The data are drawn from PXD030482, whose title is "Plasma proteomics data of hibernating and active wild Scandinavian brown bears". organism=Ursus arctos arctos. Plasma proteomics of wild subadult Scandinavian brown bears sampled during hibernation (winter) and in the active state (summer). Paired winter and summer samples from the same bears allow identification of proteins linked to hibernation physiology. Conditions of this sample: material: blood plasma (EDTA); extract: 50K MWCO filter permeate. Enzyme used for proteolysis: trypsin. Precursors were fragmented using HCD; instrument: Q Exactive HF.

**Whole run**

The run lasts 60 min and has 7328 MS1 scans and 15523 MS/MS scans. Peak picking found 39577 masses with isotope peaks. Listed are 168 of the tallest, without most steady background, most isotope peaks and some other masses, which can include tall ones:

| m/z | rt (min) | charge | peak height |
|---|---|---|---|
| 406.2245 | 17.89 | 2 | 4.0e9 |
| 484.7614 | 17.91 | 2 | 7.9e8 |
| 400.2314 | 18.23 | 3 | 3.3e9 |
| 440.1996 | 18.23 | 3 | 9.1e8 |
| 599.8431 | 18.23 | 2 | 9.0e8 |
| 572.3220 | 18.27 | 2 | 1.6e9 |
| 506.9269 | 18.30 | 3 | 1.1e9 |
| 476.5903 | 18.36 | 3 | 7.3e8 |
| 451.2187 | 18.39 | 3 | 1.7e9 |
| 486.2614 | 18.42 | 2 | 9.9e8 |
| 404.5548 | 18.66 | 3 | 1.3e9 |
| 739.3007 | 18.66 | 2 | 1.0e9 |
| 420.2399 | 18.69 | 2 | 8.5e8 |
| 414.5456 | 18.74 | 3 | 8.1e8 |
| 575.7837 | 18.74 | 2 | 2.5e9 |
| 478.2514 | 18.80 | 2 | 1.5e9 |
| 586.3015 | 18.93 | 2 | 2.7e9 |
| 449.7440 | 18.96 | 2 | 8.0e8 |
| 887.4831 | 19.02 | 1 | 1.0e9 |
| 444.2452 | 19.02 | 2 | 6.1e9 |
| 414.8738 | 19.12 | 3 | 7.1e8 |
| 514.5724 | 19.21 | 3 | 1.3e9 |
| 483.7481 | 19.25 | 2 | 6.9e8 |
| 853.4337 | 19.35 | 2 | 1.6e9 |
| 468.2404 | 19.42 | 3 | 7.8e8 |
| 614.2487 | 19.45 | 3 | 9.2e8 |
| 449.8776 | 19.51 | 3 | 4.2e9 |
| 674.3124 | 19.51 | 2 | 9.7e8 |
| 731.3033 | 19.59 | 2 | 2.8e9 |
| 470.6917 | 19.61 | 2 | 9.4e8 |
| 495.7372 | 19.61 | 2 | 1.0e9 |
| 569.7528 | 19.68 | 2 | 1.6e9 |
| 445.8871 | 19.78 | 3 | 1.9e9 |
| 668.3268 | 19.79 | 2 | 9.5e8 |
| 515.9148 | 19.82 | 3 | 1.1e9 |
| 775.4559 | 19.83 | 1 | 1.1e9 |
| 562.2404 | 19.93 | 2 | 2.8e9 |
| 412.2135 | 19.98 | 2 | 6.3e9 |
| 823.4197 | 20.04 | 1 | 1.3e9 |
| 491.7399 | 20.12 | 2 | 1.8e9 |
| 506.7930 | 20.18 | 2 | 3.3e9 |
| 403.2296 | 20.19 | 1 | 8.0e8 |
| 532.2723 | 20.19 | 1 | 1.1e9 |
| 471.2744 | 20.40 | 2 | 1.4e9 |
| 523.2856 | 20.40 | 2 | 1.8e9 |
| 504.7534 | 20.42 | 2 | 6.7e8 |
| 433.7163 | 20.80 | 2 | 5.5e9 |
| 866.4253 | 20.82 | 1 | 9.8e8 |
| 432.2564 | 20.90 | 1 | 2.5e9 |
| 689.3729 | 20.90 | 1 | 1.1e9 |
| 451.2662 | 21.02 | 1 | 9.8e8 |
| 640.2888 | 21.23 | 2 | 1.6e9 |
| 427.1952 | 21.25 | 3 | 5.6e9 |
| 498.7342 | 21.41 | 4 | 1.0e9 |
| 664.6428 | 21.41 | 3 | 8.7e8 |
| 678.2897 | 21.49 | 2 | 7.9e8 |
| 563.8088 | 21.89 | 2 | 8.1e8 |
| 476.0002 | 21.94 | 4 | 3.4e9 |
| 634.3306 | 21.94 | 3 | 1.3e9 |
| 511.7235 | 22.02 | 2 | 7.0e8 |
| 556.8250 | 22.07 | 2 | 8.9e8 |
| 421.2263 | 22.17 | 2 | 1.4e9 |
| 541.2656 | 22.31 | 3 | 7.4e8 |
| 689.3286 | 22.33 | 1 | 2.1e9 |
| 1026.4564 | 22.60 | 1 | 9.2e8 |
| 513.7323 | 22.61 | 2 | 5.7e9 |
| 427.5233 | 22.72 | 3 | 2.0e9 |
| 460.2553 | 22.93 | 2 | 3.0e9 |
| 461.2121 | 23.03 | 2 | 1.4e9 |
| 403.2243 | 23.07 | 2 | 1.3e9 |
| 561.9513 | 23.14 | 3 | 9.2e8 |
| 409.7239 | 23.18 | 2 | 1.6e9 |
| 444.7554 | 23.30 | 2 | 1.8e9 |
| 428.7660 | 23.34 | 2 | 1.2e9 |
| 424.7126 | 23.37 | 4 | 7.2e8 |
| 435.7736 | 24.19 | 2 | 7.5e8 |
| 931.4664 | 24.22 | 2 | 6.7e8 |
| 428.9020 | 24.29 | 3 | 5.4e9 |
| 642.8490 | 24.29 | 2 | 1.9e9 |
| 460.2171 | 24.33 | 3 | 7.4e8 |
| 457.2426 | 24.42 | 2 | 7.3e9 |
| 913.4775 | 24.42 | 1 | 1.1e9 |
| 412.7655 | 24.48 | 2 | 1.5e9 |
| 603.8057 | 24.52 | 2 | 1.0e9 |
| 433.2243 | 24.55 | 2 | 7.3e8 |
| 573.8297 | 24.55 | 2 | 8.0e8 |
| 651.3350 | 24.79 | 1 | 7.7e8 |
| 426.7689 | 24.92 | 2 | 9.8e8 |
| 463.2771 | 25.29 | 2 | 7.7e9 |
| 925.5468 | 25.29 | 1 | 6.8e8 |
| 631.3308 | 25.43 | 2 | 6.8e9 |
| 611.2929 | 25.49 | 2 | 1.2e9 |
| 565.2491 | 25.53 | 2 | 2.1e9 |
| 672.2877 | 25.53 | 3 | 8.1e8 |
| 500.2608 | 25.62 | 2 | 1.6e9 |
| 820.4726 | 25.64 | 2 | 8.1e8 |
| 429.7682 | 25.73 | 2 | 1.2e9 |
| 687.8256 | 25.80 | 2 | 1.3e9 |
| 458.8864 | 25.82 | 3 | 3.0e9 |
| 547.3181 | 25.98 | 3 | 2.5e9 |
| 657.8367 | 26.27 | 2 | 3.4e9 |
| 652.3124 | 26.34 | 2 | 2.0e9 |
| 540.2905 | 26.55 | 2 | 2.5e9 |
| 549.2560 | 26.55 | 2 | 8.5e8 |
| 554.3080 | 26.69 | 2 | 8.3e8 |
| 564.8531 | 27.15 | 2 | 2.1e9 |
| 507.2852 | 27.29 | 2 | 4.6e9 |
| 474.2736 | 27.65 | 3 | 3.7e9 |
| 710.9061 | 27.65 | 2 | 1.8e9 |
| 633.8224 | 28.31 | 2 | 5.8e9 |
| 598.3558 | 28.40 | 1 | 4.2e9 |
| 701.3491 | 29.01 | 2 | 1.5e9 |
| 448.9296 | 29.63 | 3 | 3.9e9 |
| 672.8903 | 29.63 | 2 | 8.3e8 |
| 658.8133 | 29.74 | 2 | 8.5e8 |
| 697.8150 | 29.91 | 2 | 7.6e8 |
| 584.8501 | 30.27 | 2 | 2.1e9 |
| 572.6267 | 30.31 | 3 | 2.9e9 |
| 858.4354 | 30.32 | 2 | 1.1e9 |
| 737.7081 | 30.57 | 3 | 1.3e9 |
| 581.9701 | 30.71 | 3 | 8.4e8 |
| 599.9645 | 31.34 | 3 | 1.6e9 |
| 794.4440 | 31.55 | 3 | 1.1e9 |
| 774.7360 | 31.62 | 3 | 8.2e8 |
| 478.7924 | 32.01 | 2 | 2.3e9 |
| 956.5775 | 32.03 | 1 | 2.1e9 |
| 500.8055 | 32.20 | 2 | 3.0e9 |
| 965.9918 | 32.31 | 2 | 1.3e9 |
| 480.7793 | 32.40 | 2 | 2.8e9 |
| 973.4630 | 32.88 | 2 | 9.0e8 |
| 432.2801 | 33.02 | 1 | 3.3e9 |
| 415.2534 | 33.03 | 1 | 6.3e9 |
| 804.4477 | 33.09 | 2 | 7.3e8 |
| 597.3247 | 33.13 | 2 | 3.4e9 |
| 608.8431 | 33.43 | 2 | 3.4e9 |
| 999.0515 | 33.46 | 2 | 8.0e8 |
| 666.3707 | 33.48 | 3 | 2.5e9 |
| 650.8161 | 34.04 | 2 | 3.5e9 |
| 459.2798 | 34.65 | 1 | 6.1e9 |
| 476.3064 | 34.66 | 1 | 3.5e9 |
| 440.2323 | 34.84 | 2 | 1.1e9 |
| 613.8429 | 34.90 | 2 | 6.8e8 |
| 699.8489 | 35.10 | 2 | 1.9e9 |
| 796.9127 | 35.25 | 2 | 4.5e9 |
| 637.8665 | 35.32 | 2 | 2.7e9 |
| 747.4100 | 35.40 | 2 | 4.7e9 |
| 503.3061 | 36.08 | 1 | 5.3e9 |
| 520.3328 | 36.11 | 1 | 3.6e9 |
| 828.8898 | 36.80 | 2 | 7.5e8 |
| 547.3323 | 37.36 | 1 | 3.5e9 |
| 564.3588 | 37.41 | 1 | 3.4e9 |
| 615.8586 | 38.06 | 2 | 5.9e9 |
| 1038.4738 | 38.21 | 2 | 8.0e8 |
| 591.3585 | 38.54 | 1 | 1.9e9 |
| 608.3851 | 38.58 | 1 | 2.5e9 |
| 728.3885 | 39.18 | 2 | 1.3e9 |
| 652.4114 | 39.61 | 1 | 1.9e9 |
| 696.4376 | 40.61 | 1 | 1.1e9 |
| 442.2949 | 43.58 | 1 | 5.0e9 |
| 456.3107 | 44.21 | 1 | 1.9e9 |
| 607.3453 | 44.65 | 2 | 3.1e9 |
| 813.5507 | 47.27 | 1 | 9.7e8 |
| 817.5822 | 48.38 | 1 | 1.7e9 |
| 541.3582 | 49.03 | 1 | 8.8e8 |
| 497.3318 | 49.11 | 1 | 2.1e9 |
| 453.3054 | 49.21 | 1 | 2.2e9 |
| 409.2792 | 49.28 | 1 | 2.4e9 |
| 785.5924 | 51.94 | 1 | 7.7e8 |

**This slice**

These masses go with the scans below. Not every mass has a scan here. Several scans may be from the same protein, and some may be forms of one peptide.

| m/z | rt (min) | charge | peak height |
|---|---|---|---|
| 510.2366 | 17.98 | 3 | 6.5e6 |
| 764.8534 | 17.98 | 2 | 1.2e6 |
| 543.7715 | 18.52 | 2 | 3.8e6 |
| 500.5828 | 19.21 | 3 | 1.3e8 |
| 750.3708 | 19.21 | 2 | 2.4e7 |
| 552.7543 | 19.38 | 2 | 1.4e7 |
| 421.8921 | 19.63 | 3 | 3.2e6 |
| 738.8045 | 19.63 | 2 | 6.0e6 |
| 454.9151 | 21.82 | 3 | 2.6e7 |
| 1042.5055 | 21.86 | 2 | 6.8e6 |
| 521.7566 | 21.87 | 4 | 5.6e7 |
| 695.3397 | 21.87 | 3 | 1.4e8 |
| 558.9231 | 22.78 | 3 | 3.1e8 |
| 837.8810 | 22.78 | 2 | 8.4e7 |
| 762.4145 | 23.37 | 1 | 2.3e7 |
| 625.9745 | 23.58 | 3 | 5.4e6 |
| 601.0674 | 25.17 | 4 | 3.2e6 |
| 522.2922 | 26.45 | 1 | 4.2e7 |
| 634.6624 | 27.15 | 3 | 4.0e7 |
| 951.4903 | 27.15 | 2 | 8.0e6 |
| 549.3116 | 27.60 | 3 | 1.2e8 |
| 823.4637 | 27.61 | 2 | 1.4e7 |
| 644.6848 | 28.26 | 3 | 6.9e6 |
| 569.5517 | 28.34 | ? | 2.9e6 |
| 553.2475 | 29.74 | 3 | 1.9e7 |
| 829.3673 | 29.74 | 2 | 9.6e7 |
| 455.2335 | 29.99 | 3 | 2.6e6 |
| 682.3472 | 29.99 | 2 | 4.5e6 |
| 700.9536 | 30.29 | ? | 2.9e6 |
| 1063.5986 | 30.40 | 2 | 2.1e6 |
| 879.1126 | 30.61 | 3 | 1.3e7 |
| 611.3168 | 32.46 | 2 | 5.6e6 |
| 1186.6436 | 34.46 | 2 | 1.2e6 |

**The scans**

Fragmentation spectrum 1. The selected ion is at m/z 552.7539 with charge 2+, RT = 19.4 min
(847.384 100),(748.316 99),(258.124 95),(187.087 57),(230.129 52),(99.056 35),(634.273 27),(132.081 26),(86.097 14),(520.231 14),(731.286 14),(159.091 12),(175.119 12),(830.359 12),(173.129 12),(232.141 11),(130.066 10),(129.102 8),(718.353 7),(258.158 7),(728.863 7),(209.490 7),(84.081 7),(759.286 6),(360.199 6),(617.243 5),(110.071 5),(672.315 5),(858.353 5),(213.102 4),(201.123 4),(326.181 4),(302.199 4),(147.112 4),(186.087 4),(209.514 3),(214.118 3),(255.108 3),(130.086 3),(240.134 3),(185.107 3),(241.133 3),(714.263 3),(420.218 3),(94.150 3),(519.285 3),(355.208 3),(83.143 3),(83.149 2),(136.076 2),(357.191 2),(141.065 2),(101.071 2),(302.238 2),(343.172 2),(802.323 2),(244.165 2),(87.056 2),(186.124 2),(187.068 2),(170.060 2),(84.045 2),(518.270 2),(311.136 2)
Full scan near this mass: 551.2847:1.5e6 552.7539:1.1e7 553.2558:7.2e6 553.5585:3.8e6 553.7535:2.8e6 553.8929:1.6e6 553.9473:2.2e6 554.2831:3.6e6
Peptide matches:
1) AWVNNC(+57.02)QGR	99%
Protein: Glycosyl hydrolases family 22 (GH22) domain-containing protein (LOC123794798, A0A452SSC5, Ursus americanus)
Fragment ions:
y7: 847.384
y6: 748.316
b2: 258.124
a2: 230.129
y5: 634.273
y4: 520.231
y6-NH3: 731.286
imm. W: 159.091
y1: 175.119
y7-NH3: 830.359
y2: 232.141
y3: 360.199
y5-NH3: 617.243
QG internal: 186.087
VN internal: 214.118
b3: 357.191
imm. Q: 101.071
y3-NH3: 343.172
imm. N: 87.056
VN-CO internal: 186.124
imm. Q-NH3: 84.045

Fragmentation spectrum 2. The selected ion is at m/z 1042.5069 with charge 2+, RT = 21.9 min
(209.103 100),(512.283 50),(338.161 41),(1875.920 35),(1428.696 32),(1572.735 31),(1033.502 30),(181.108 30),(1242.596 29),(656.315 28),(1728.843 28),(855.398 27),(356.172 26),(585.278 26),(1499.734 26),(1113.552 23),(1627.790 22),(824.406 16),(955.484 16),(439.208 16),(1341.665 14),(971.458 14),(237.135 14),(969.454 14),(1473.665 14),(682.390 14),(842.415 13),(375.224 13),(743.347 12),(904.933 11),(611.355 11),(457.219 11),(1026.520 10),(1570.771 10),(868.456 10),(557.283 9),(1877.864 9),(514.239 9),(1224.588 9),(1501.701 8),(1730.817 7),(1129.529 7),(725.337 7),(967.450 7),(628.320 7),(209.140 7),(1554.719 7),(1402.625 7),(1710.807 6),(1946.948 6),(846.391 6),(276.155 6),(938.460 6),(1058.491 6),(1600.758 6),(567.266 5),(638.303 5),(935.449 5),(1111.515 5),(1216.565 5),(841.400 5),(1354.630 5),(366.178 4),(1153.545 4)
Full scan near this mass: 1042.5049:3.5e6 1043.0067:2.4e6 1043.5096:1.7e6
Peptide matches:
1) HAFTGAASVESASGEAVHVEK	99%
Protein: Alpha-2-HS-glycoprotein (AHSG, A0A384D8Z2, Ursus maritimus)
Fragment ions:
b2: 209.103
y4: 512.283
b3-H2O: 338.161
y19: 1875.920
y14: 1428.696
b17: 1572.735
p-H2O^2: 1033.502
a2: 181.108
y12: 1242.596
b7: 656.315
y18: 1728.843
b18^2: 855.398
b3: 356.172
b6: 585.278
y15: 1499.734
y11: 1113.552
y17: 1627.790
b9-H2O: 824.406
y9: 955.484
b4-H2O: 439.208
y13: 1341.665
b10: 971.458
VH internal: 237.135
b20^2: 969.454
b16: 1473.665
y6: 682.390
b9: 842.415
y3: 375.224
b8: 743.347
b19^2: 904.933
y5: 611.355
b4: 457.219
y10: 1026.520
y16: 1570.771
y8: 868.456
y11^2: 557.283
b5: 514.239
y12-H2O: 1224.588
b12: 1129.529
b8-H2O: 725.337
a7: 628.320
VH-CO internal: 209.140
b17-H2O: 1554.719
b15: 1402.625
y20: 1946.948
b18-H2O^2: 846.391
y2: 276.155
y19^2: 938.460
b11: 1058.491
b6-H2O: 567.266
b7-H2O: 638.303
b12-H2O: 1111.515
b13: 1216.565
HVE internal: 366.178

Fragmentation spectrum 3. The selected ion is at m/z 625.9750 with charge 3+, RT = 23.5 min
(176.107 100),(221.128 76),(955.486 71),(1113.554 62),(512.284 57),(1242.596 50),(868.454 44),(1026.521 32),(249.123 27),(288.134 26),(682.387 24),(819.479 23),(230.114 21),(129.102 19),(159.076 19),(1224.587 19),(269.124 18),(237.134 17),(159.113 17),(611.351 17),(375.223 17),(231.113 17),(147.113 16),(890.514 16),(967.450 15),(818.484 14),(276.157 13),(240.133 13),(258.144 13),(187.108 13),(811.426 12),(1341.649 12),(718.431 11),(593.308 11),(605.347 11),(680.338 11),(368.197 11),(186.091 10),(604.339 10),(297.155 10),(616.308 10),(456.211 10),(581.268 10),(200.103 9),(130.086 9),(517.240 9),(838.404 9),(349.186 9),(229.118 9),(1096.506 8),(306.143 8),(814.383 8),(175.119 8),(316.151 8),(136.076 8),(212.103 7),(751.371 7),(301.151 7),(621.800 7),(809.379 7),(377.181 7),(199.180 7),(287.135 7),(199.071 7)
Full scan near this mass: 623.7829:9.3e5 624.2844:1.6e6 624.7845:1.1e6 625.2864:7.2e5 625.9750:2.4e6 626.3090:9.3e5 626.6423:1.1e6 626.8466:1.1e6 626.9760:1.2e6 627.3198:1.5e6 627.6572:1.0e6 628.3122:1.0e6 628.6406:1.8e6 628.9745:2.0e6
Compared with scan 2, this peptide measures about 208.10 Da lighter. The peaks in common include that scan's y4, y5, y6, y8, y9, y10, y11 and y12. Shifted by that mass: scan 2's b4 to 249.123 (b2 here), b5 to 306.143 (b3 here), b6 to 377.181 (b4 here).
Peptide matches:
1) FTGAASVESASGEAVHVEK	99%
Protein: Alpha-2-HS-glycoprotein (AHSG, A0A384D8Z2, Ursus maritimus)
Fragment ions:
a2: 221.128
y9: 955.486
y11: 1113.554
y4: 512.284
y12: 1242.596
y8: 868.454
y10: 1026.521
b2: 249.123
b3-H2O: 288.134
y6: 682.387
TGA internal: 230.114
y1-H2O: 129.102
TG internal: 159.076
y12-H2O: 1224.587
VH internal: 237.134
SV-CO internal: 159.113
y5: 611.351
y3: 375.223
b2-H2O: 231.113
y1: 147.113
y2: 276.157
y2-H2O: 258.144
SV internal: 187.108
y7: 811.426
b7-H2O: 616.308
GAA internal: 200.103
y1-NH3: 130.086
b6-H2O: 517.240
a4: 349.186
VE internal: 229.118
b3: 306.143
SVE internal: 316.151
TGA-H2O internal: 212.103
TGAA internal: 301.151
y12^2: 621.800
b4: 377.181
GAAS internal: 287.135

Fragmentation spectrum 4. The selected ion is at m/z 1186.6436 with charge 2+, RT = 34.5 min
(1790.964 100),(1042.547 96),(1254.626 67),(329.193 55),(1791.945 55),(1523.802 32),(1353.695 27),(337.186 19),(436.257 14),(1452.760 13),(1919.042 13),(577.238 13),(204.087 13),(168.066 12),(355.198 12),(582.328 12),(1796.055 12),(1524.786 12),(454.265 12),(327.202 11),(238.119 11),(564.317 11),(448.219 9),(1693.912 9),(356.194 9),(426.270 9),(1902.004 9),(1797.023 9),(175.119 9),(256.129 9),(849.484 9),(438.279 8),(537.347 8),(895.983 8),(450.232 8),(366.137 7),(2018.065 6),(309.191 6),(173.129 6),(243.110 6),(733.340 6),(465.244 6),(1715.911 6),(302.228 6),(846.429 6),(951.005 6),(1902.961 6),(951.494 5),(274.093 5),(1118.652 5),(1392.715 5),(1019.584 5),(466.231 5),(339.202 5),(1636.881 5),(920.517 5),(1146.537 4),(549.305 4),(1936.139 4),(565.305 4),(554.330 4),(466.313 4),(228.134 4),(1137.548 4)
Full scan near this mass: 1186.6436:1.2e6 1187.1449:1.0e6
Peptide matches:
1) GPTVVQPGIAVVPDPVLRPC(+47.98)PGR	90%
Protein: Alpha-2-HS-glycoprotein (AHSG, A0A384D8Z2, Ursus maritimus)
Fragment ions:
y17: 1790.964
y9: 1042.547
y11: 1254.626
y3: 329.193
y14: 1523.802
y12: 1353.695
b4-H2O: 337.186
b5-H2O: 436.257
y13: 1452.760
y18: 1919.042
y5: 577.238
b4: 355.198
b6: 582.328
b18: 1796.055
b5: 454.265
a4: 327.202
b3-H2O: 238.119
b6-H2O: 564.317
y16: 1693.912
a5: 426.270
y18-NH3: 1902.004
y1: 175.119
b3: 256.129
b9: 849.484
y17^2: 895.983
y19: 2018.065
y6: 733.340
y7: 846.429
y18-H2O^2: 951.005
y18-NH3^2: 951.494
b12: 1118.652
b11: 1019.584
PGIA internal: 339.202
y15: 1636.881
b10: 920.517
b6-NH3: 565.305
a6: 554.330
PVLR internal: 466.313
a3: 228.134

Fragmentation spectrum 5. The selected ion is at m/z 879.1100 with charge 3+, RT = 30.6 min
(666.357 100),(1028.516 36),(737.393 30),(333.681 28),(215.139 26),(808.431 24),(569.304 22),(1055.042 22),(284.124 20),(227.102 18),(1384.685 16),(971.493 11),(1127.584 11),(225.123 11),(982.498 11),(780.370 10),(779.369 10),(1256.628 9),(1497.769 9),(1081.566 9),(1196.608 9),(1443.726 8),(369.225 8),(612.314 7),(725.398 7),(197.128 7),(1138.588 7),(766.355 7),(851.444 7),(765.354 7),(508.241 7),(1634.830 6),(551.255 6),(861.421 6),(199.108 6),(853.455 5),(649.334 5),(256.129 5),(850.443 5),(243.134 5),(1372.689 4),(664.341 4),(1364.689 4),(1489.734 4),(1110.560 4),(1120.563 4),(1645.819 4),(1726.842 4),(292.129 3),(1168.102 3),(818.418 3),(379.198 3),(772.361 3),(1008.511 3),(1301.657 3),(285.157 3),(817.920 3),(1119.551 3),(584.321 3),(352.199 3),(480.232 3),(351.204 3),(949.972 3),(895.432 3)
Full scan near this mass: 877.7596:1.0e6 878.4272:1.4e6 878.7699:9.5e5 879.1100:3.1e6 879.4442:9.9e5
Peptide matches:
1) HSSKPNSLGVSN(+0.98)GAEKKSGSPTHQAK with an M+1 precursor	40%
2) HSSKPN(+0.98)SLGVSNGAEKKSGSPTHQAK with an M+1 precursor	15%
Protein: Kinesin family member 26B (KIF26B, A0A452RFE7, Ursus americanus), if the peptide is right
Fragment ions for the leading candidate:
y24-H2O^2: 1196.608
b8: 851.444
y12^2: 649.334
y6-NH3: 664.341
y17: 1726.842
y5: 584.321
y9-NH3: 895.432

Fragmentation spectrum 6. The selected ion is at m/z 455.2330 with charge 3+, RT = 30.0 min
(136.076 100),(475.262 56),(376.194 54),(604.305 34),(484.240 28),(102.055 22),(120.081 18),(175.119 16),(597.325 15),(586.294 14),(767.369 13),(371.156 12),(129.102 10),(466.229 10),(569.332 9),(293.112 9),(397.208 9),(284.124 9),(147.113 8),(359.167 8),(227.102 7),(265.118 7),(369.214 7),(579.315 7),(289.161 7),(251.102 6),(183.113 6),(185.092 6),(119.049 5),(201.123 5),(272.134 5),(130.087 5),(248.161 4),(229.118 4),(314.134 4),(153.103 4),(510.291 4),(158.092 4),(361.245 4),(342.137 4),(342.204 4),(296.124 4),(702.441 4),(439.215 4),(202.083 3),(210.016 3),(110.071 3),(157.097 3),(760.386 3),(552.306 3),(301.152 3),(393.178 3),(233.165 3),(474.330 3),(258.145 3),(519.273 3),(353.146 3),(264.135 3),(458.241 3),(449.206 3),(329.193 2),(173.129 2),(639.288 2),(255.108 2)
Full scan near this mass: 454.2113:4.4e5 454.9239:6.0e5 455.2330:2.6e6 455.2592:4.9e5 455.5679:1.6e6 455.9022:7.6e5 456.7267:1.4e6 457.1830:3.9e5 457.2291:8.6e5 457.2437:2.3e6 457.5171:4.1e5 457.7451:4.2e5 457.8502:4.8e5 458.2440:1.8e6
Peptide matches:
1) SPEGLIYEVSNR	99%
Protein: Ig-like domain-containing protein (A0A452TS39, Ursus maritimus)
Fragment ions:
imm. Y: 136.076
y4: 475.262
y3: 376.194
y5: 604.305
b5: 484.240
imm. E: 102.055
y1: 175.119
b6: 597.325
y5-H2O: 586.294
y6: 767.369
b4: 371.156
b5-H2O: 466.229
a6: 569.332
YE internal: 293.112
PEGL internal: 397.208
PEG internal: 284.124
y3-NH3: 359.167
PE internal: 227.102
YE-CO internal: 265.118
b6-H2O: 579.315
y2: 289.161
b2: 185.092
EV-CO internal: 201.123
y2-NH3: 272.134
EV internal: 229.118
b3: 314.134
PEGLI internal: 510.291
y1-NH3: 158.092
b3-H2O: 296.124
SN internal: 202.083
a2: 157.097
b7: 760.386
VSN internal: 301.152
b4-H2O: 353.146
y4-NH3: 458.241

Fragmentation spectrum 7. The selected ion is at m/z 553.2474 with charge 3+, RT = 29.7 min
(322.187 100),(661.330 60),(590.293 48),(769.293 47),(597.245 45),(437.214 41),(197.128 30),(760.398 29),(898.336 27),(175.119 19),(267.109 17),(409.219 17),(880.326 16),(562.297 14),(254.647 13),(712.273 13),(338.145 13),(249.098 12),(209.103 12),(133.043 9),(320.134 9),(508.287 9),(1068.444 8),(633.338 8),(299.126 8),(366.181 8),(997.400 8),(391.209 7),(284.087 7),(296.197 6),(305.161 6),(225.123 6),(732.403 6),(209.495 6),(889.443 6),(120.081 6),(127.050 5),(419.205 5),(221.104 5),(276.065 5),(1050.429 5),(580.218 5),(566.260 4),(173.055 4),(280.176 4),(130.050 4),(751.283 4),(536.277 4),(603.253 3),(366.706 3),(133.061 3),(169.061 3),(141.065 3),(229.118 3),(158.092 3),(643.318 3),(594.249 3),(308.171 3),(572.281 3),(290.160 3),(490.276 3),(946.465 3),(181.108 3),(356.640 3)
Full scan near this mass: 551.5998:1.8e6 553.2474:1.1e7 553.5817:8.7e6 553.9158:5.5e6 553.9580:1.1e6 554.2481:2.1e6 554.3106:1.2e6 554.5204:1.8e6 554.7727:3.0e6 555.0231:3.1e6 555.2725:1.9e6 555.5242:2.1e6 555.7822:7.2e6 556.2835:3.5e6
Peptide matches:
1) (-17.03)-QLVEHAVEGDC(+57.02)DFR	99%
Protein: Alpha-2-HS-glycoprotein (AHSG, A0A384D8Z2, Ursus maritimus)
Fragment ions:
y2: 322.187
b6: 661.330
b5: 590.293
y6: 769.293
y4: 597.245
y3: 437.214
a2: 197.128
b7: 760.398
y7: 898.336
y1: 175.119
EH internal: 267.109
y7-H2O: 880.326
a5: 562.297
y5: 712.273
EHA internal: 338.145
EH-H2O internal: 249.098
HA internal: 209.103
imm. C(cam): 133.043
EHA-H2O internal: 320.134
y9: 1068.444
a6: 633.338
y4^2: 299.126
y8: 997.400
a3: 296.197
y2-NH3: 305.161
b2: 225.123
a7: 732.403
b8: 889.443
imm. F: 120.081
y3-H2O: 419.205
DC(+57.02) internal: 276.065
y9-H2O: 1050.429
y4-NH3: 580.218
GD internal: 173.055
y6-H2O: 751.283
y10^2: 603.253
VE internal: 229.118
y1-NH3: 158.092
b6-H2O: 643.318
y10-H2O^2: 594.249
HAV internal: 308.171
b5-H2O: 572.281
b9: 946.465
HA-CO internal: 181.108
y5^2: 356.640

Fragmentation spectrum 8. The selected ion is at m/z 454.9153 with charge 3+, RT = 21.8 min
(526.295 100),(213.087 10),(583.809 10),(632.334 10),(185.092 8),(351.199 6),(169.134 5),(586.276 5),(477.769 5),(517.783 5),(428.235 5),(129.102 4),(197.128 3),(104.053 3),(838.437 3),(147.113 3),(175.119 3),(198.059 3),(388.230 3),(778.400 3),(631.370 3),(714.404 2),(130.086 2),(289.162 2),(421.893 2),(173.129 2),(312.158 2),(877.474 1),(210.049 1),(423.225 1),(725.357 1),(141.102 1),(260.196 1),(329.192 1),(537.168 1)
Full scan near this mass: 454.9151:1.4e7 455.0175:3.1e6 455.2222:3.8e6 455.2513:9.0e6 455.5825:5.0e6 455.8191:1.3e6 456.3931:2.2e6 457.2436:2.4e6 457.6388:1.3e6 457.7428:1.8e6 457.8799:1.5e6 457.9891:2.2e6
Peptide matches:
1) VPDPVLRPC(+57.02)PGR	99%
Protein: Alpha-2-HS-glycoprotein (AHSG, A0A384D8Z2, Ursus maritimus)
Fragment ions:
y9^2: 526.295
PD internal: 213.087
y10^2: 583.809
y11^2: 632.334
PD-CO internal: 185.092
y9^3: 351.199
a2: 169.134
y5: 586.276
y8^2: 477.769
b9^2: 517.783
y7^2: 428.235
b2: 197.128
y7-NH3: 838.437
y1: 175.119
y11^3: 421.893
b3: 312.158
y6-NH3: 725.357
y3: 329.192

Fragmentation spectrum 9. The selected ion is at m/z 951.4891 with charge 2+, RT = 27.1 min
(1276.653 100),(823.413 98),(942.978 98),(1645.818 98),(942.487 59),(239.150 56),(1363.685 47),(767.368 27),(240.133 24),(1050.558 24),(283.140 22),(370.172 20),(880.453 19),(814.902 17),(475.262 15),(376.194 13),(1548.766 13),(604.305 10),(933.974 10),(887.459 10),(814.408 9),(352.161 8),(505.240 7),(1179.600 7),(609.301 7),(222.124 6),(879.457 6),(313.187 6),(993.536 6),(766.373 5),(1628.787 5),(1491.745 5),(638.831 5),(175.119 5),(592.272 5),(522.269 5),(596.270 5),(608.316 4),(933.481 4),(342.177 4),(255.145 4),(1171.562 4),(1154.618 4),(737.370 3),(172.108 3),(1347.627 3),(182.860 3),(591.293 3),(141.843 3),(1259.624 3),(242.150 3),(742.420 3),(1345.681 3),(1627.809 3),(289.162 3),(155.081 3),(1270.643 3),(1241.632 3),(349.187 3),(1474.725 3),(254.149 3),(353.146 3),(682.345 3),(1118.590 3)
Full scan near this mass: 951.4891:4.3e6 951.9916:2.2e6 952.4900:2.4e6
Compared with scan 6, the neutral mass is about 538.29 Da heavier. The peaks in common include scan 6's y1, y2, y3, y4, y5 and y6.
Peptide matches:
1) QKPGQSPEGLIYEVSNR	99%
Protein: Ig-like domain-containing protein (A0A452TS39, Ursus maritimus)
Fragment ions:
y11: 1276.653
y15^2: 823.413
p-NH3^2: 942.978
y15: 1645.818
p-H2O^2: 942.487
b2-H2O: 239.150
y12: 1363.685
y6: 767.368
b2-NH3: 240.133
y9: 1050.558
PGQ internal: 283.140
PGQS internal: 370.172
y7: 880.453
y15-NH3^2: 814.902
y4: 475.262
y3: 376.194
y14: 1548.766
y5: 604.305
y16^2: 887.459
y15-H2O^2: 814.408
y10: 1179.600
b6-NH3: 609.301
y8: 993.536
y14-NH3^2: 766.373
y15-NH3: 1628.787
y13: 1491.745
y11^2: 638.831
y1: 175.119
b5-NH3: 522.269
PGQSPE internal: 596.270
b6-H2O: 608.316
y13-H2O^2: 737.370
y11-NH3: 1259.624
y12-H2O: 1345.681
y15-H2O: 1627.809
y2: 289.162
PG internal: 155.081
y13-NH3: 1474.725
y12^2: 682.345
b11-NH3: 1118.590

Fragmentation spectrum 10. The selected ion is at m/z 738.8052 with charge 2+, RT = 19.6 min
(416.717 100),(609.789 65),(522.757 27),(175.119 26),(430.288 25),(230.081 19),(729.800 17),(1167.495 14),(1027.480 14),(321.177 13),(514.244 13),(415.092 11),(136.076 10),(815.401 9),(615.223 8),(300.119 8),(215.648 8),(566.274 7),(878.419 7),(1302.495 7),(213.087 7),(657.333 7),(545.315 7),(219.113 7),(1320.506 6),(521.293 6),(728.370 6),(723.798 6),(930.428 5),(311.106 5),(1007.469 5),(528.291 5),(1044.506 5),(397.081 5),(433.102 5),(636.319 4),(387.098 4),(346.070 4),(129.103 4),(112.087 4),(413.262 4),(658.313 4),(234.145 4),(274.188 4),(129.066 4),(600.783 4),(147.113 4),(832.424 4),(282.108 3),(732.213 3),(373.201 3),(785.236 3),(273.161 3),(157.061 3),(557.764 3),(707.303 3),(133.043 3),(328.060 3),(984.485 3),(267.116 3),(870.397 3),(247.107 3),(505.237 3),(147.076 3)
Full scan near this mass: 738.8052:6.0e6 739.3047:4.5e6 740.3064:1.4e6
Peptide matches:
1) C(+39.99)DSSPDSAEDVRR	75%
Protein: Alpha-2-HS-glycoprotein (AHSG, A0A384D8Z2, Ursus maritimus), if the peptide is right
Fragment ions:
y7^2: 416.717
y11^2: 609.789
y9^2: 522.757
y1: 175.119
y3: 430.288
p-H2O^2: 729.800
y9-NH3: 1027.480
y9-NH3^2: 514.244
b4-H2O: 415.092
y7-NH3: 815.401
PDSAED internal: 615.223
SPD internal: 300.119
y10^2: 566.274
b12: 1302.495
PD internal: 213.087
y5-NH3: 657.333
y4: 545.315
y6-NH3: 728.370
y8-NH3: 930.428
y4-NH3: 528.291
y9: 1044.506
b4: 433.102
b3: 346.070
imm. R-NH3: 112.087
y3-NH3: 413.262
y11-H2O^2: 600.783
y7: 832.424
SPD-H2O internal: 282.108
b7: 732.213
y6^2: 373.201
b8-H2O: 785.236
y10-NH3^2: 557.764
b3-H2O: 328.060

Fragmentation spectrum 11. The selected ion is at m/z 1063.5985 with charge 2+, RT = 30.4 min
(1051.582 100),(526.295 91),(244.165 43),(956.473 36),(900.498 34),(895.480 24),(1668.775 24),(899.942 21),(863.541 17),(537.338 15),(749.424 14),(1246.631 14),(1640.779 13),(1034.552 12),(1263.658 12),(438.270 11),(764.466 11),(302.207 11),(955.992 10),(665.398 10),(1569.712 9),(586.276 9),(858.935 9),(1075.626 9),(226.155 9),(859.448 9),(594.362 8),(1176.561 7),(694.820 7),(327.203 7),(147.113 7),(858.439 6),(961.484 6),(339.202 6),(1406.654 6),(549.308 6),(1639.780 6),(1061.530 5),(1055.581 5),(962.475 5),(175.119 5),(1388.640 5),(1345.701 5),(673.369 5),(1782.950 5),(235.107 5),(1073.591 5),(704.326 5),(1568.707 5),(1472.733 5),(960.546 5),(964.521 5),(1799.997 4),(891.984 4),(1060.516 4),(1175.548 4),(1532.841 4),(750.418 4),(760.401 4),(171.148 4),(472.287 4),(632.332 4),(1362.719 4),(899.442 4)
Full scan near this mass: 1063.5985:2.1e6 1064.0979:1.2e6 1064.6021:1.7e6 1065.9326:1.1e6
Against scan 8, this peptide measures about 763.46 Da heavier. Shared peaks include scan 8's y1, y5 and y11^2. Shifted by that mass: that scan's b3 to 1075.626 (b11 here).
Peptide matches:
1) VVQPGIAVVPDPVLRPC(+57.02)PGR	90%
Protein: Alpha-2-HS-glycoprotein (AHSG, A0A384D8Z2, Ursus maritimus)
Fragment ions:
y9: 1051.582
y17^2: 900.498
b9: 863.541
PGIAVV internal: 537.338
y11-NH3: 1246.631
y9-NH3: 1034.552
y11: 1263.658
PGIAV internal: 438.270
b8: 764.466
b7: 665.398
y5: 586.276
b11: 1075.626
b6: 594.362
b3: 327.203
PGIA internal: 339.202
y1: 175.119
y12-NH3: 1345.701
y17-NH3: 1782.950
y18^2: 964.521
y17: 1799.997
y17-NH3^2: 891.984
y14: 1532.841
a2: 171.148
y11^2: 632.332
y12: 1362.719

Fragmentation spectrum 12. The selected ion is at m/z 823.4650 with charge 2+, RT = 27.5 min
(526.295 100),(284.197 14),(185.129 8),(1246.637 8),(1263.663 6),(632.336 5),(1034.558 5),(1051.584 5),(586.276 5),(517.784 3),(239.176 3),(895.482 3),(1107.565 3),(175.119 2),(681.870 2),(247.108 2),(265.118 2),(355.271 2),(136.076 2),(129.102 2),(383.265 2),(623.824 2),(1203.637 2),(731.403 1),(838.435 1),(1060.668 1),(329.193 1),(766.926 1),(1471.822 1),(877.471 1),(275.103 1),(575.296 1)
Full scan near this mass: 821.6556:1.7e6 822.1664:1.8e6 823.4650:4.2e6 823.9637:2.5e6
Against scan 8, this peptide measures about 283.19 Da heavier. Recurring here: scan 8's y1, y3, y5, y9^2 and y11^2.
Peptide matches:
1) IAVVPDPVLRPC(+57.02)PGR	99%
Protein: Alpha-2-HS-glycoprotein (AHSG, A0A384D8Z2, Ursus maritimus)
Fragment ions:
y9^2: 526.295
b3: 284.197
b2: 185.129
y11-NH3: 1246.637
y11: 1263.663
y11^2: 632.336
y9-NH3: 1034.558
y9: 1051.584
y5: 586.276
y9-NH3^2: 517.784
y1: 175.119
y12^2: 681.870
a4: 355.271
b4: 383.265
y11-NH3^2: 623.824
y13^2: 731.403
y7-NH3: 838.435
y3: 329.193
y14^2: 766.926
b14: 1471.822
y10-NH3^2: 575.296

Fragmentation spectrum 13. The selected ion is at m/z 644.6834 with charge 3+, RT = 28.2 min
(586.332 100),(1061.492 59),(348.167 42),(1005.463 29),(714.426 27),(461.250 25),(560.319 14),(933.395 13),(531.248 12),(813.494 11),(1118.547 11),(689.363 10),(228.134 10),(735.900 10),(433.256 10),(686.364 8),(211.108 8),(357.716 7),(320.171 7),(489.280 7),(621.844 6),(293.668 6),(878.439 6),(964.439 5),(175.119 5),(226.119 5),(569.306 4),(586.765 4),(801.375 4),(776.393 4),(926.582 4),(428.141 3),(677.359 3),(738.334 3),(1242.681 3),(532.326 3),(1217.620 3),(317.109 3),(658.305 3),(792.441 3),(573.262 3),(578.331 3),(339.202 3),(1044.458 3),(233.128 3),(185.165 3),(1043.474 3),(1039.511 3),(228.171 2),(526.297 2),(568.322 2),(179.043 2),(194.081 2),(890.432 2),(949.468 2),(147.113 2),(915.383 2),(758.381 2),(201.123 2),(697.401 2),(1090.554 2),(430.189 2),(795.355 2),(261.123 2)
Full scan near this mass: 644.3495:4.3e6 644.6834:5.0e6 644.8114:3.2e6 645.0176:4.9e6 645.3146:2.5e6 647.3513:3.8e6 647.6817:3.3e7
Peptide matches:
1) LMRVTLVIDVNQC(+57.02)LEK with an M+1 precursor	55%
Protein: IQ motif containing GTPase activating protein 2 (IQGAP2, A0A452TLE1, Ursus maritimus), if the peptide is right
Fragment ions:
y8: 1005.463
b6: 714.426
b7: 813.494
y9: 1118.547
b6^2: 357.716
b8: 926.582
y10: 1217.620
y7: 890.432
y1: 147.113
b3^2: 201.123
b6-NH3: 697.401

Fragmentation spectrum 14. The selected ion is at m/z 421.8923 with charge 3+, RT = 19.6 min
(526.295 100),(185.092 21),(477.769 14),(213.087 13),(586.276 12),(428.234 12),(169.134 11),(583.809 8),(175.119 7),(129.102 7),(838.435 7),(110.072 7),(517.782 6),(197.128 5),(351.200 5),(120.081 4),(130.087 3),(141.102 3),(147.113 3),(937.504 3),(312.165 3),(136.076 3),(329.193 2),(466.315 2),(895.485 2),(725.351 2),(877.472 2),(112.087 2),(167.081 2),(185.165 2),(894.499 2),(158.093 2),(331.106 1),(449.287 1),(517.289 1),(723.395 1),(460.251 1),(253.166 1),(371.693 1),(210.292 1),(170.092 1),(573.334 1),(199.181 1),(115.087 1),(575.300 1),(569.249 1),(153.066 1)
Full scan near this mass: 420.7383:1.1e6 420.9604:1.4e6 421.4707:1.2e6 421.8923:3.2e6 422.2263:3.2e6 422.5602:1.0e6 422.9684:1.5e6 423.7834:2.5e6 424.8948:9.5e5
Against scan 8, this peptide measures about 99.07 Da lighter. Recurring here: that scan's y1, y3, y5, y7^2, y8^2, y9^2, y9^3 and y10^2. Moved by the same mass: that scan's b3 to 213.087 (b2 here).
Peptide matches:
1) PDPVLRPC(+57.02)PGR	99%
Protein: Alpha-2-HS-glycoprotein (AHSG, A0A384D8Z2, Ursus maritimus)
Fragment ions:
y9^2: 526.295
a2: 185.092
y8^2: 477.769
b2: 213.087
y5: 586.276
y7^2: 428.234
PV-CO internal: 169.134
y10^2: 583.809
y1: 175.119
y7-NH3: 838.435
y9-NH3^2: 517.782
PV internal: 197.128
y9^3: 351.200
y8-NH3: 937.504
y3-NH3: 312.165
y3: 329.193
PVLR internal: 466.315
y6-NH3: 725.351
imm. R-NH3: 112.087
y1-NH3: 158.093
PVLRPC(+57.02) internal: 723.395
y6^2: 371.693
y10-NH3^2: 575.300
y5-NH3: 569.249

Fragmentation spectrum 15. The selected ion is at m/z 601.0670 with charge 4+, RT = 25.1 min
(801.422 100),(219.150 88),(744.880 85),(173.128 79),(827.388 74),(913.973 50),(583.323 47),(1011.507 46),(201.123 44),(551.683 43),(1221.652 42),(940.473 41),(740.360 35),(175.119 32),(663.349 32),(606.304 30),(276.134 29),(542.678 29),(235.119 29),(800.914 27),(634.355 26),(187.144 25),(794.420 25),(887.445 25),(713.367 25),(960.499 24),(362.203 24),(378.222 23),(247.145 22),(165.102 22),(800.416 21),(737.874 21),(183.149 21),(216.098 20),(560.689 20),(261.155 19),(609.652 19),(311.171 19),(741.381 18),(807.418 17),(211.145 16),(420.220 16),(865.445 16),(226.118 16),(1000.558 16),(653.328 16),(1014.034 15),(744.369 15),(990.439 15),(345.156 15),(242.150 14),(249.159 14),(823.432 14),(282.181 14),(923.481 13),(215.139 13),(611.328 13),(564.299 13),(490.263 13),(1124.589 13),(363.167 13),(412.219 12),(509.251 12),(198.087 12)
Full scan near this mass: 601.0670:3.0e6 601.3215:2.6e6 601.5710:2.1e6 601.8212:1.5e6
Peptide matches:
1) VFQSLPHENKPLALSSYQTNK	99%
Protein: Cystatin B (CSTB, A0A452SR77, Ursus americanus)
Fragment ions:
a2: 219.150
y7: 827.388
y16^2: 913.973
y9: 1011.507
y11: 1221.652
y8: 940.473
y6: 740.360
PHENK internal: 606.304
y3: 362.203
b2: 247.145
y2: 261.155
y16^3: 609.652
y15^2: 865.445
y5: 653.328
y18^2: 1014.034
FQS-H2O internal: 345.156
PLA internal: 282.181
y11^2: 611.328
y4: 490.263
y10: 1124.589
FQS internal: 363.167

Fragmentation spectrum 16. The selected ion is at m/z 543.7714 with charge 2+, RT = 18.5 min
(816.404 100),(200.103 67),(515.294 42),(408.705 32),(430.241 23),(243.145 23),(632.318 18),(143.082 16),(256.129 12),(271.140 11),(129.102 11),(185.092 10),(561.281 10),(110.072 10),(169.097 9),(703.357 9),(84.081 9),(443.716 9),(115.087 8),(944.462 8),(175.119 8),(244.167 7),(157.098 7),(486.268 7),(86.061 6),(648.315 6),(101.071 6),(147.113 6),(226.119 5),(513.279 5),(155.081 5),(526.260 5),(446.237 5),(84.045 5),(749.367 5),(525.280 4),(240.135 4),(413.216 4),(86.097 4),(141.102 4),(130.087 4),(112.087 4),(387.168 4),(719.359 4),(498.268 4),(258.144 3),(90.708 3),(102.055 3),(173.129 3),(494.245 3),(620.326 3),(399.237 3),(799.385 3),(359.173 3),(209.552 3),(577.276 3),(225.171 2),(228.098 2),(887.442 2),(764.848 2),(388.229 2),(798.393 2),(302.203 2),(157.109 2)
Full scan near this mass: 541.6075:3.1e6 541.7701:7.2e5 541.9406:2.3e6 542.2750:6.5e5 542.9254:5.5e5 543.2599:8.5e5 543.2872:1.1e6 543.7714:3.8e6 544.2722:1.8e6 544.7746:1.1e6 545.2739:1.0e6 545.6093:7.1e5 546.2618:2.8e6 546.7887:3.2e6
Peptide matches:
1) AAGAP(+15.99)AAMPASR	50%
2) AAGAPAAM(+15.99)PASR	50%
Protein: Golgi membrane protein 1 isoform X1 (GOLM1, A0A8M1F238, Ursus maritimus)
Fragment ions for the leading candidate:
y8: 816.404
b3: 200.103
y8^2: 408.705
y4: 430.241
a4: 243.145
y6: 632.318
b2: 143.082
AP(+15.99)A internal: 256.129
b4: 271.140
AP(+15.99) internal: 185.092
y5: 561.281
PA internal: 169.097
y7: 703.357
a2: 115.087
y10: 944.462
y1: 175.119
AP(+15.99)-CO internal: 157.098
b7: 526.260
y4-NH3: 413.216
PA-CO internal: 141.102
imm. R-NH3: 112.087
P(+15.99)AAM internal: 387.168
a7: 498.268
y9: 887.442
y8-H2O: 798.393
y1-H2O: 157.109

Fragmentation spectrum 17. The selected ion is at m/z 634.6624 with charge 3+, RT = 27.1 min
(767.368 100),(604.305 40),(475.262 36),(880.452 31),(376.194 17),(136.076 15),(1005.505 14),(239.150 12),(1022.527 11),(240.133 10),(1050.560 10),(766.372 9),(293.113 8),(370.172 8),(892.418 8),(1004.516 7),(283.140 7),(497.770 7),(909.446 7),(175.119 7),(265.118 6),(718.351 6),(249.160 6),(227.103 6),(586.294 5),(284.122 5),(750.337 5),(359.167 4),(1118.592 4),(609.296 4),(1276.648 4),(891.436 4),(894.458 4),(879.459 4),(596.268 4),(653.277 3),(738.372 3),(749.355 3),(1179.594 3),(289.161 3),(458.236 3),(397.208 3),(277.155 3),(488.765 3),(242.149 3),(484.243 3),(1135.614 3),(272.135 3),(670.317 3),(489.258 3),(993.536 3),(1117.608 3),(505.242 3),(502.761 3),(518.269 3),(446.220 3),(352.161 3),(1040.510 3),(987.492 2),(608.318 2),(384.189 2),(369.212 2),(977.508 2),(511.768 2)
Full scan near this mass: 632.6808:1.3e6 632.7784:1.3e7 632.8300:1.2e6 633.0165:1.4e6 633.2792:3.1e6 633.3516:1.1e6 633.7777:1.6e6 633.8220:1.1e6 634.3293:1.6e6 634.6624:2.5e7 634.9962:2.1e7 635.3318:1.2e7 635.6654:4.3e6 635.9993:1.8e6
The same neutral mass as scan 9, in a different charge state and at about the same time. Shared peaks include scan 9's y4, y5, y6, y7, y8, y9, y10 and y11.
Peptide matches:
1) QKPGQSPEGLIYEVSNR	99%
Protein: Ig-like domain-containing protein (A0A452TS39, Ursus maritimus)
Fragment ions:
y6: 767.368
y5: 604.305
y4: 475.262
y7: 880.452
y3: 376.194
imm. Y: 136.076
b10-NH3: 1005.505
b2-H2O: 239.150
b10: 1022.527
b2-NH3: 240.133
y9: 1050.560
y14-NH3^2: 766.372
YE internal: 293.113
PGQS internal: 370.172
b9-NH3: 892.418
b10-H2O: 1004.516
PGQ internal: 283.140
b9: 909.446
y1: 175.119
YE-CO internal: 265.118
IY-CO internal: 249.160
PE internal: 227.103
y5-H2O: 586.294
PEG internal: 284.122
y6-NH3: 750.337
y3-NH3: 359.167
b11-NH3: 1118.592
b6-NH3: 609.296
y11: 1276.648
b9-H2O: 891.436
PGQSPE internal: 596.268
y6-H2O: 749.355
y10: 1179.594
y2: 289.161
y4-NH3: 458.236
PEGL internal: 397.208
IY internal: 277.155
b11: 1135.614
y2-NH3: 272.135
y8: 993.536
b11-H2O: 1117.608
b10-H2O^2: 502.761
b9-H2O^2: 446.220
b6-H2O: 608.318
y6^2: 384.189
b10^2: 511.768

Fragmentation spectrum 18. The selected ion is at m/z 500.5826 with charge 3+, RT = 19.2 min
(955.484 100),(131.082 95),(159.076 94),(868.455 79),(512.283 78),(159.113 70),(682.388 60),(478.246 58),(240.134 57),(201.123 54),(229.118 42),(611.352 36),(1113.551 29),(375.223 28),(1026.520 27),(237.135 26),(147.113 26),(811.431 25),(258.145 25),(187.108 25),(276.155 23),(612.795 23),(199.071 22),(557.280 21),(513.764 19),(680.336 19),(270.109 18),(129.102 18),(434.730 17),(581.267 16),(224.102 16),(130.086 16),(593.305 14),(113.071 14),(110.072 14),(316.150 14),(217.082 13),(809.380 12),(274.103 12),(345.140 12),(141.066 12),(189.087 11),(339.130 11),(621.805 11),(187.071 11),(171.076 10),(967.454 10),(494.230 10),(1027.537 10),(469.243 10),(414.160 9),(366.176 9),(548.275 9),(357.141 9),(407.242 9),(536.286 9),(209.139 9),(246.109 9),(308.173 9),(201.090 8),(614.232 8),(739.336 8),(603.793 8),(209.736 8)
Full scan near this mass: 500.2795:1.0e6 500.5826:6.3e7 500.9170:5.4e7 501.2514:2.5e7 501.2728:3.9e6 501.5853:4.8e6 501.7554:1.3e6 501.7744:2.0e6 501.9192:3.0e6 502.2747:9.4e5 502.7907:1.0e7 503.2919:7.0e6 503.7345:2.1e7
Relative to scan 3, this peptide measures about 376.18 Da lighter. The peaks in common include scan 3's y5, y6, y7, y8, y9, y10, y11 and y12^2.
Peptide matches:
1) ASVESASGEAVHVEK	99%
Protein: Alpha-2-HS-glycoprotein (AHSG, A0A384D8Z2, Ursus maritimus)
Fragment ions:
y9: 955.484
a2: 131.082
b2: 159.076
y8: 868.455
y4: 512.283
SV-CO internal: 159.113
y6: 682.388
y9^2: 478.246
b3-H2O: 240.134
VE-CO internal: 201.123
VE internal: 229.118
y5: 611.352
y11: 1113.551
y3: 375.223
y10: 1026.520
VH internal: 237.135
y1: 147.113
y7: 811.431
b3: 258.145
SV internal: 187.108
y2: 276.155
b13^2: 612.795
ES-H2O internal: 199.071
y11^2: 557.280
y10^2: 513.764
y1-H2O: 129.102
y8^2: 434.730
y1-NH3: 130.086
imm. H: 110.072
SVE internal: 316.150
ES internal: 217.082
SGE internal: 274.103
ASGE internal: 345.140
b2-H2O: 141.066
ES-CO internal: 189.087
y12^2: 621.805
GE internal: 187.071
y9-H2O^2: 469.243
HVE internal: 366.176
y11-H2O^2: 548.275
AVHV internal: 407.242
VH-CO internal: 209.139
SAS internal: 246.109
AVH internal: 308.173
b13-H2O^2: 603.793

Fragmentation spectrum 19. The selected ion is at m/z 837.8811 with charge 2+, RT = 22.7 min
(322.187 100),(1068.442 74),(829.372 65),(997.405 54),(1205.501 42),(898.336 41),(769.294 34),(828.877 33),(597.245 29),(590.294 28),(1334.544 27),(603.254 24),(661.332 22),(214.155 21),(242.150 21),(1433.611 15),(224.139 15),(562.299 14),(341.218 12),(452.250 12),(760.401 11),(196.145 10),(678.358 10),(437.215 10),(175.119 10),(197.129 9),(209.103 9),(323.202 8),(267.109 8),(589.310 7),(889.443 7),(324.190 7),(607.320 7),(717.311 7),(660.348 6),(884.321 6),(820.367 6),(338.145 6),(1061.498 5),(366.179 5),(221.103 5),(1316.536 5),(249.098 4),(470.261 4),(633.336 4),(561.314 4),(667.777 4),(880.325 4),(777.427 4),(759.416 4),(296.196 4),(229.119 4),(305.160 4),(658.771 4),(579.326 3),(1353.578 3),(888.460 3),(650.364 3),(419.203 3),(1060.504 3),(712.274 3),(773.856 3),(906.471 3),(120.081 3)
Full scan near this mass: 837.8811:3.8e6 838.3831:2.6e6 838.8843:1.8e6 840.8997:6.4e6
Against scan 7, this peptide measures about 17.03 Da heavier. Recurring here: scan 7's y3, y4, y5, y6, y7, y8, y9 and y10^2. Moved by the same mass: scan 7's b2 to 242.150, b5 to 607.320, b6 to 678.358, b7 to 777.427, b8 to 906.471.
Peptide matches:
1) QLVEHAVEGDC(+57.02)DFR	99%
Protein: Alpha-2-HS-glycoprotein (AHSG, A0A384D8Z2, Ursus maritimus)
Fragment ions:
y2: 322.187
y9: 1068.442
p-NH3^2: 829.372
y8: 997.405
y10: 1205.501
y7: 898.336
y6: 769.294
p-H2O^2: 828.877
y4: 597.245
b5-NH3: 590.294
y11: 1334.544
y10^2: 603.254
b6-NH3: 661.332
a2: 214.155
b2: 242.150
y12: 1433.611
b2-H2O: 224.139
b3: 341.218
b4-H2O: 452.250
b7-NH3: 760.401
b6: 678.358
y3: 437.215
y1: 175.119
HA internal: 209.103
EH internal: 267.109
b5-H2O: 589.310
b8-NH3: 889.443
b3-NH3: 324.190
b5: 607.320
y12^2: 717.311
b6-H2O: 660.348
EHA internal: 338.145
b10-NH3: 1061.498
VEH internal: 366.179
y11-H2O: 1316.536
EH-H2O internal: 249.098
b4: 470.261
y11^2: 667.777
y7-H2O: 880.325
b7: 777.427
b7-H2O: 759.416
VE internal: 229.119
y2-NH3: 305.160
y11-H2O^2: 658.771
a5: 579.326
b12: 1353.578
b8-H2O: 888.460
a6: 650.364
y3-H2O: 419.203
b10-H2O: 1060.504
y5: 712.274
y13^2: 773.856
b8: 906.471
imm. F: 120.081

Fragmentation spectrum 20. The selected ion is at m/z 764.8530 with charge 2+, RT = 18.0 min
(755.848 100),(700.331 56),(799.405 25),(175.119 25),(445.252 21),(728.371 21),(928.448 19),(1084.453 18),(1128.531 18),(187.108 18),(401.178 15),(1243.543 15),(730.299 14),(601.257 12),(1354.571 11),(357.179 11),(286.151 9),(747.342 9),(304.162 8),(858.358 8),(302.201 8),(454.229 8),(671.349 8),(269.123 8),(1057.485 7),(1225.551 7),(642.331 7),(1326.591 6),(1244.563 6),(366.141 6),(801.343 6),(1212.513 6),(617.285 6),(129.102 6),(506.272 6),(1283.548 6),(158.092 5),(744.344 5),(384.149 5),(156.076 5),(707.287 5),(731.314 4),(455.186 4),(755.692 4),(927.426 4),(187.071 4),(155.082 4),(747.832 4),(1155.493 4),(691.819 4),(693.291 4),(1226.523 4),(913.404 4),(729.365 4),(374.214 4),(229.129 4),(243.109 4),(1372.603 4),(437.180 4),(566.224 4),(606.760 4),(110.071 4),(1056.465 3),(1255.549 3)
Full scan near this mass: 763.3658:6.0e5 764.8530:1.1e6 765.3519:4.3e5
Peptide matches:
1) ERDAEEAGPEAGAAR	99%
Protein: Golgi membrane protein 1 isoform X1 (GOLM1, A0A8M1F238, Ursus maritimus)
Fragment ions:
p-H2O^2: 755.848
y14^2: 700.331
y9: 799.405
y1: 175.119
y5: 445.252
y8: 728.371
y10: 928.448
b10: 1084.453
y12: 1128.531
b3: 401.178
y13: 1243.543
b6: 730.299
b5: 601.257
b2: 286.151
b8: 858.358
y7: 671.349
b2-NH3: 269.123
y11: 1057.485
y13-H2O: 1225.551
b7: 801.343
b12: 1212.513
b13: 1283.548
y1-NH3: 158.092
b3-NH3: 384.149
b4-NH3: 455.186
DA internal: 187.071
GP internal: 155.082
b11: 1155.493
y14-NH3^2: 691.819
y13-NH3: 1226.523
y4: 374.214
y2-NH3: 229.129
b12^2: 606.760
a10: 1056.465
a13: 1255.549

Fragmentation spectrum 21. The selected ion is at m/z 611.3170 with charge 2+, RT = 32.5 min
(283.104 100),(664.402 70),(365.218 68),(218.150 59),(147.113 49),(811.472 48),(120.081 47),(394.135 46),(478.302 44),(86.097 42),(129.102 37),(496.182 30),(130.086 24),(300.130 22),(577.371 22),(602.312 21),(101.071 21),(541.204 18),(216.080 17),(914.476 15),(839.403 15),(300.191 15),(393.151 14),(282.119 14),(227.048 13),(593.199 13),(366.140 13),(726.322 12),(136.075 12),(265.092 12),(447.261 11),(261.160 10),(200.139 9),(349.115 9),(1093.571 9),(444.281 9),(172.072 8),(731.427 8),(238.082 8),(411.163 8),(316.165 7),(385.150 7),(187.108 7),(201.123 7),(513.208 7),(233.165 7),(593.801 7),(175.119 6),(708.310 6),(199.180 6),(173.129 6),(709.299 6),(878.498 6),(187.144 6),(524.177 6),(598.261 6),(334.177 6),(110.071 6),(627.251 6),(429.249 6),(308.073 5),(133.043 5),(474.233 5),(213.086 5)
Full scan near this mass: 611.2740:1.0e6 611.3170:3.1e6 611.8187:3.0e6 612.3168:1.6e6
Peptide matches:
1) QD(-18.01)GQFSVLFAK	85%
Protein: Alpha-2-HS-glycoprotein (AHSG, A0A384D8Z2, Ursus maritimus)
Fragment ions:
b3: 283.104
y6: 664.402
y3: 365.218
y2: 218.150
y1: 147.113
y7: 811.472
imm. F: 120.081
b4-NH3: 394.135
y4: 478.302
imm. L/I: 86.097
y1-H2O: 129.102
y1-NH3: 130.086
y5: 577.371
p-H2O^2: 602.312
a1: 101.071
b5-NH3: 541.204
b8-H2O: 839.403
SVL internal: 300.191
b4-H2O: 393.151
b7-H2O: 726.322
b3-H2O: 265.092
FSVL internal: 447.261
LF internal: 261.160
y2-H2O: 200.139
y10: 1093.571
b4: 411.163
FSV-H2O internal: 316.165
SV internal: 187.108
y2-NH3: 201.123
LF-CO internal: 233.165
FSV internal: 334.177
b6-H2O: 627.251

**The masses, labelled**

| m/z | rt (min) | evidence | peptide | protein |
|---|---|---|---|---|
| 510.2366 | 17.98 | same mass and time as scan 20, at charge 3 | ERDAEEAGPEAGAAR | GOLM1 |
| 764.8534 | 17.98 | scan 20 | ERDAEEAGPEAGAAR | GOLM1 |
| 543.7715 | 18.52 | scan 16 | AAGAP(+15.99)AAMPASR (site uncertain) | GOLM1 |
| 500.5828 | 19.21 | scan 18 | ASVESASGEAVHVEK | AHSG |
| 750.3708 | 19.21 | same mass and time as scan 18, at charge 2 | ASVESASGEAVHVEK | AHSG |
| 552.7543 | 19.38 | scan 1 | AWVNNC(+57.02)QGR | Glycosyl hydrolases family 22 (GH22) domain-containing protein (A0A452SSC5) |
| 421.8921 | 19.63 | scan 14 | PDPVLRPC(+57.02)PGR | AHSG |
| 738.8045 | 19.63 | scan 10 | C(+39.99)DSSPDSAEDVRR (uncertain) | AHSG, if the peptide is right |
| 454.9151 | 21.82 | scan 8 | VPDPVLRPC(+57.02)PGR | AHSG |
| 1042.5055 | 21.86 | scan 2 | HAFTGAASVESASGEAVHVEK | AHSG |
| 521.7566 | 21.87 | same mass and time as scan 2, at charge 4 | HAFTGAASVESASGEAVHVEK | AHSG |
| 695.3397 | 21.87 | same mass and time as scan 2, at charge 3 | HAFTGAASVESASGEAVHVEK | AHSG |
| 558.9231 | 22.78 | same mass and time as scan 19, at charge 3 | QLVEHAVEGDC(+57.02)DFR | AHSG |
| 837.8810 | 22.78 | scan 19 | QLVEHAVEGDC(+57.02)DFR | AHSG |
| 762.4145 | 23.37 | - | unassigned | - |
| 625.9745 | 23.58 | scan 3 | FTGAASVESASGEAVHVEK | AHSG |
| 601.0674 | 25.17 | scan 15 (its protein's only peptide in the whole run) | VFQSLPHENKPLALSSYQTNK | CSTB (rests on one peptide) |
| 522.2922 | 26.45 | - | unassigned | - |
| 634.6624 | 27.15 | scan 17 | QKPGQSPEGLIYEVSNR | Ig-like domain-containing protein (A0A452TS39) |
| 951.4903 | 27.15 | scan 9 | QKPGQSPEGLIYEVSNR | Ig-like domain-containing protein (A0A452TS39) |
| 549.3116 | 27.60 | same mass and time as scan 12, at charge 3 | IAVVPDPVLRPC(+57.02)PGR | AHSG |
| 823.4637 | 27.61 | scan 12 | IAVVPDPVLRPC(+57.02)PGR | AHSG |
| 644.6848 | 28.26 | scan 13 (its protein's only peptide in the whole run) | LMRVTLVIDVNQC(+57.02)LEK with an M+1 precursor (uncertain) | IQGAP2, if the peptide is right (rests on one peptide) |
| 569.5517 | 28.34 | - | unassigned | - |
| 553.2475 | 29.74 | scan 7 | (-17.03)-QLVEHAVEGDC(+57.02)DFR | AHSG |
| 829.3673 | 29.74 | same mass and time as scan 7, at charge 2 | (-17.03)-QLVEHAVEGDC(+57.02)DFR | AHSG |
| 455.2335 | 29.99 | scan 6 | SPEGLIYEVSNR | Ig-like domain-containing protein (A0A452TS39) |
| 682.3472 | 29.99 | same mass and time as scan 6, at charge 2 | SPEGLIYEVSNR | Ig-like domain-containing protein (A0A452TS39) |
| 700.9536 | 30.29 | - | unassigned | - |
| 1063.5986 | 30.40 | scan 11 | VVQPGIAVVPDPVLRPC(+57.02)PGR | AHSG |
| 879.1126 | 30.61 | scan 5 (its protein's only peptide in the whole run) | HSSKPNSLGVSN(+0.98)GAEKKSGSPTHQAK with an M+1 precursor (only a guess) | KIF26B, if the peptide is right (rests on one peptide) |
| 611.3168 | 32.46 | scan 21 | QD(-18.01)GQFSVLFAK | AHSG |
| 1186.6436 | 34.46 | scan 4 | GPTVVQPGIAVVPDPVLRPC(+47.98)PGR | AHSG |

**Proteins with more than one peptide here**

- Scans 2, 3, 4, 7, 8, 11, 12, 14, 18, 19 and 21: 10 peptides of Alpha-2-HS-glycoprotein (AHSG, A0A384D8Z2, Ursus maritimus). These scans cover residues 104-117, 121-131 and 315-358 of its 364 residues. Scan 10 may belong here too.
- Scans 6, 9 and 17: 2 peptides of Ig-like domain-containing protein (A0A452TS39, Ursus maritimus). These scans cover residues 63-79 of its 152 residues.
- Scans 16 and 20: 2 peptides of Golgi membrane protein 1 isoform X1 (GOLM1, A0A8M1F238, Ursus maritimus). These scans cover residues 280-294 and 296-307 of its 399 residues.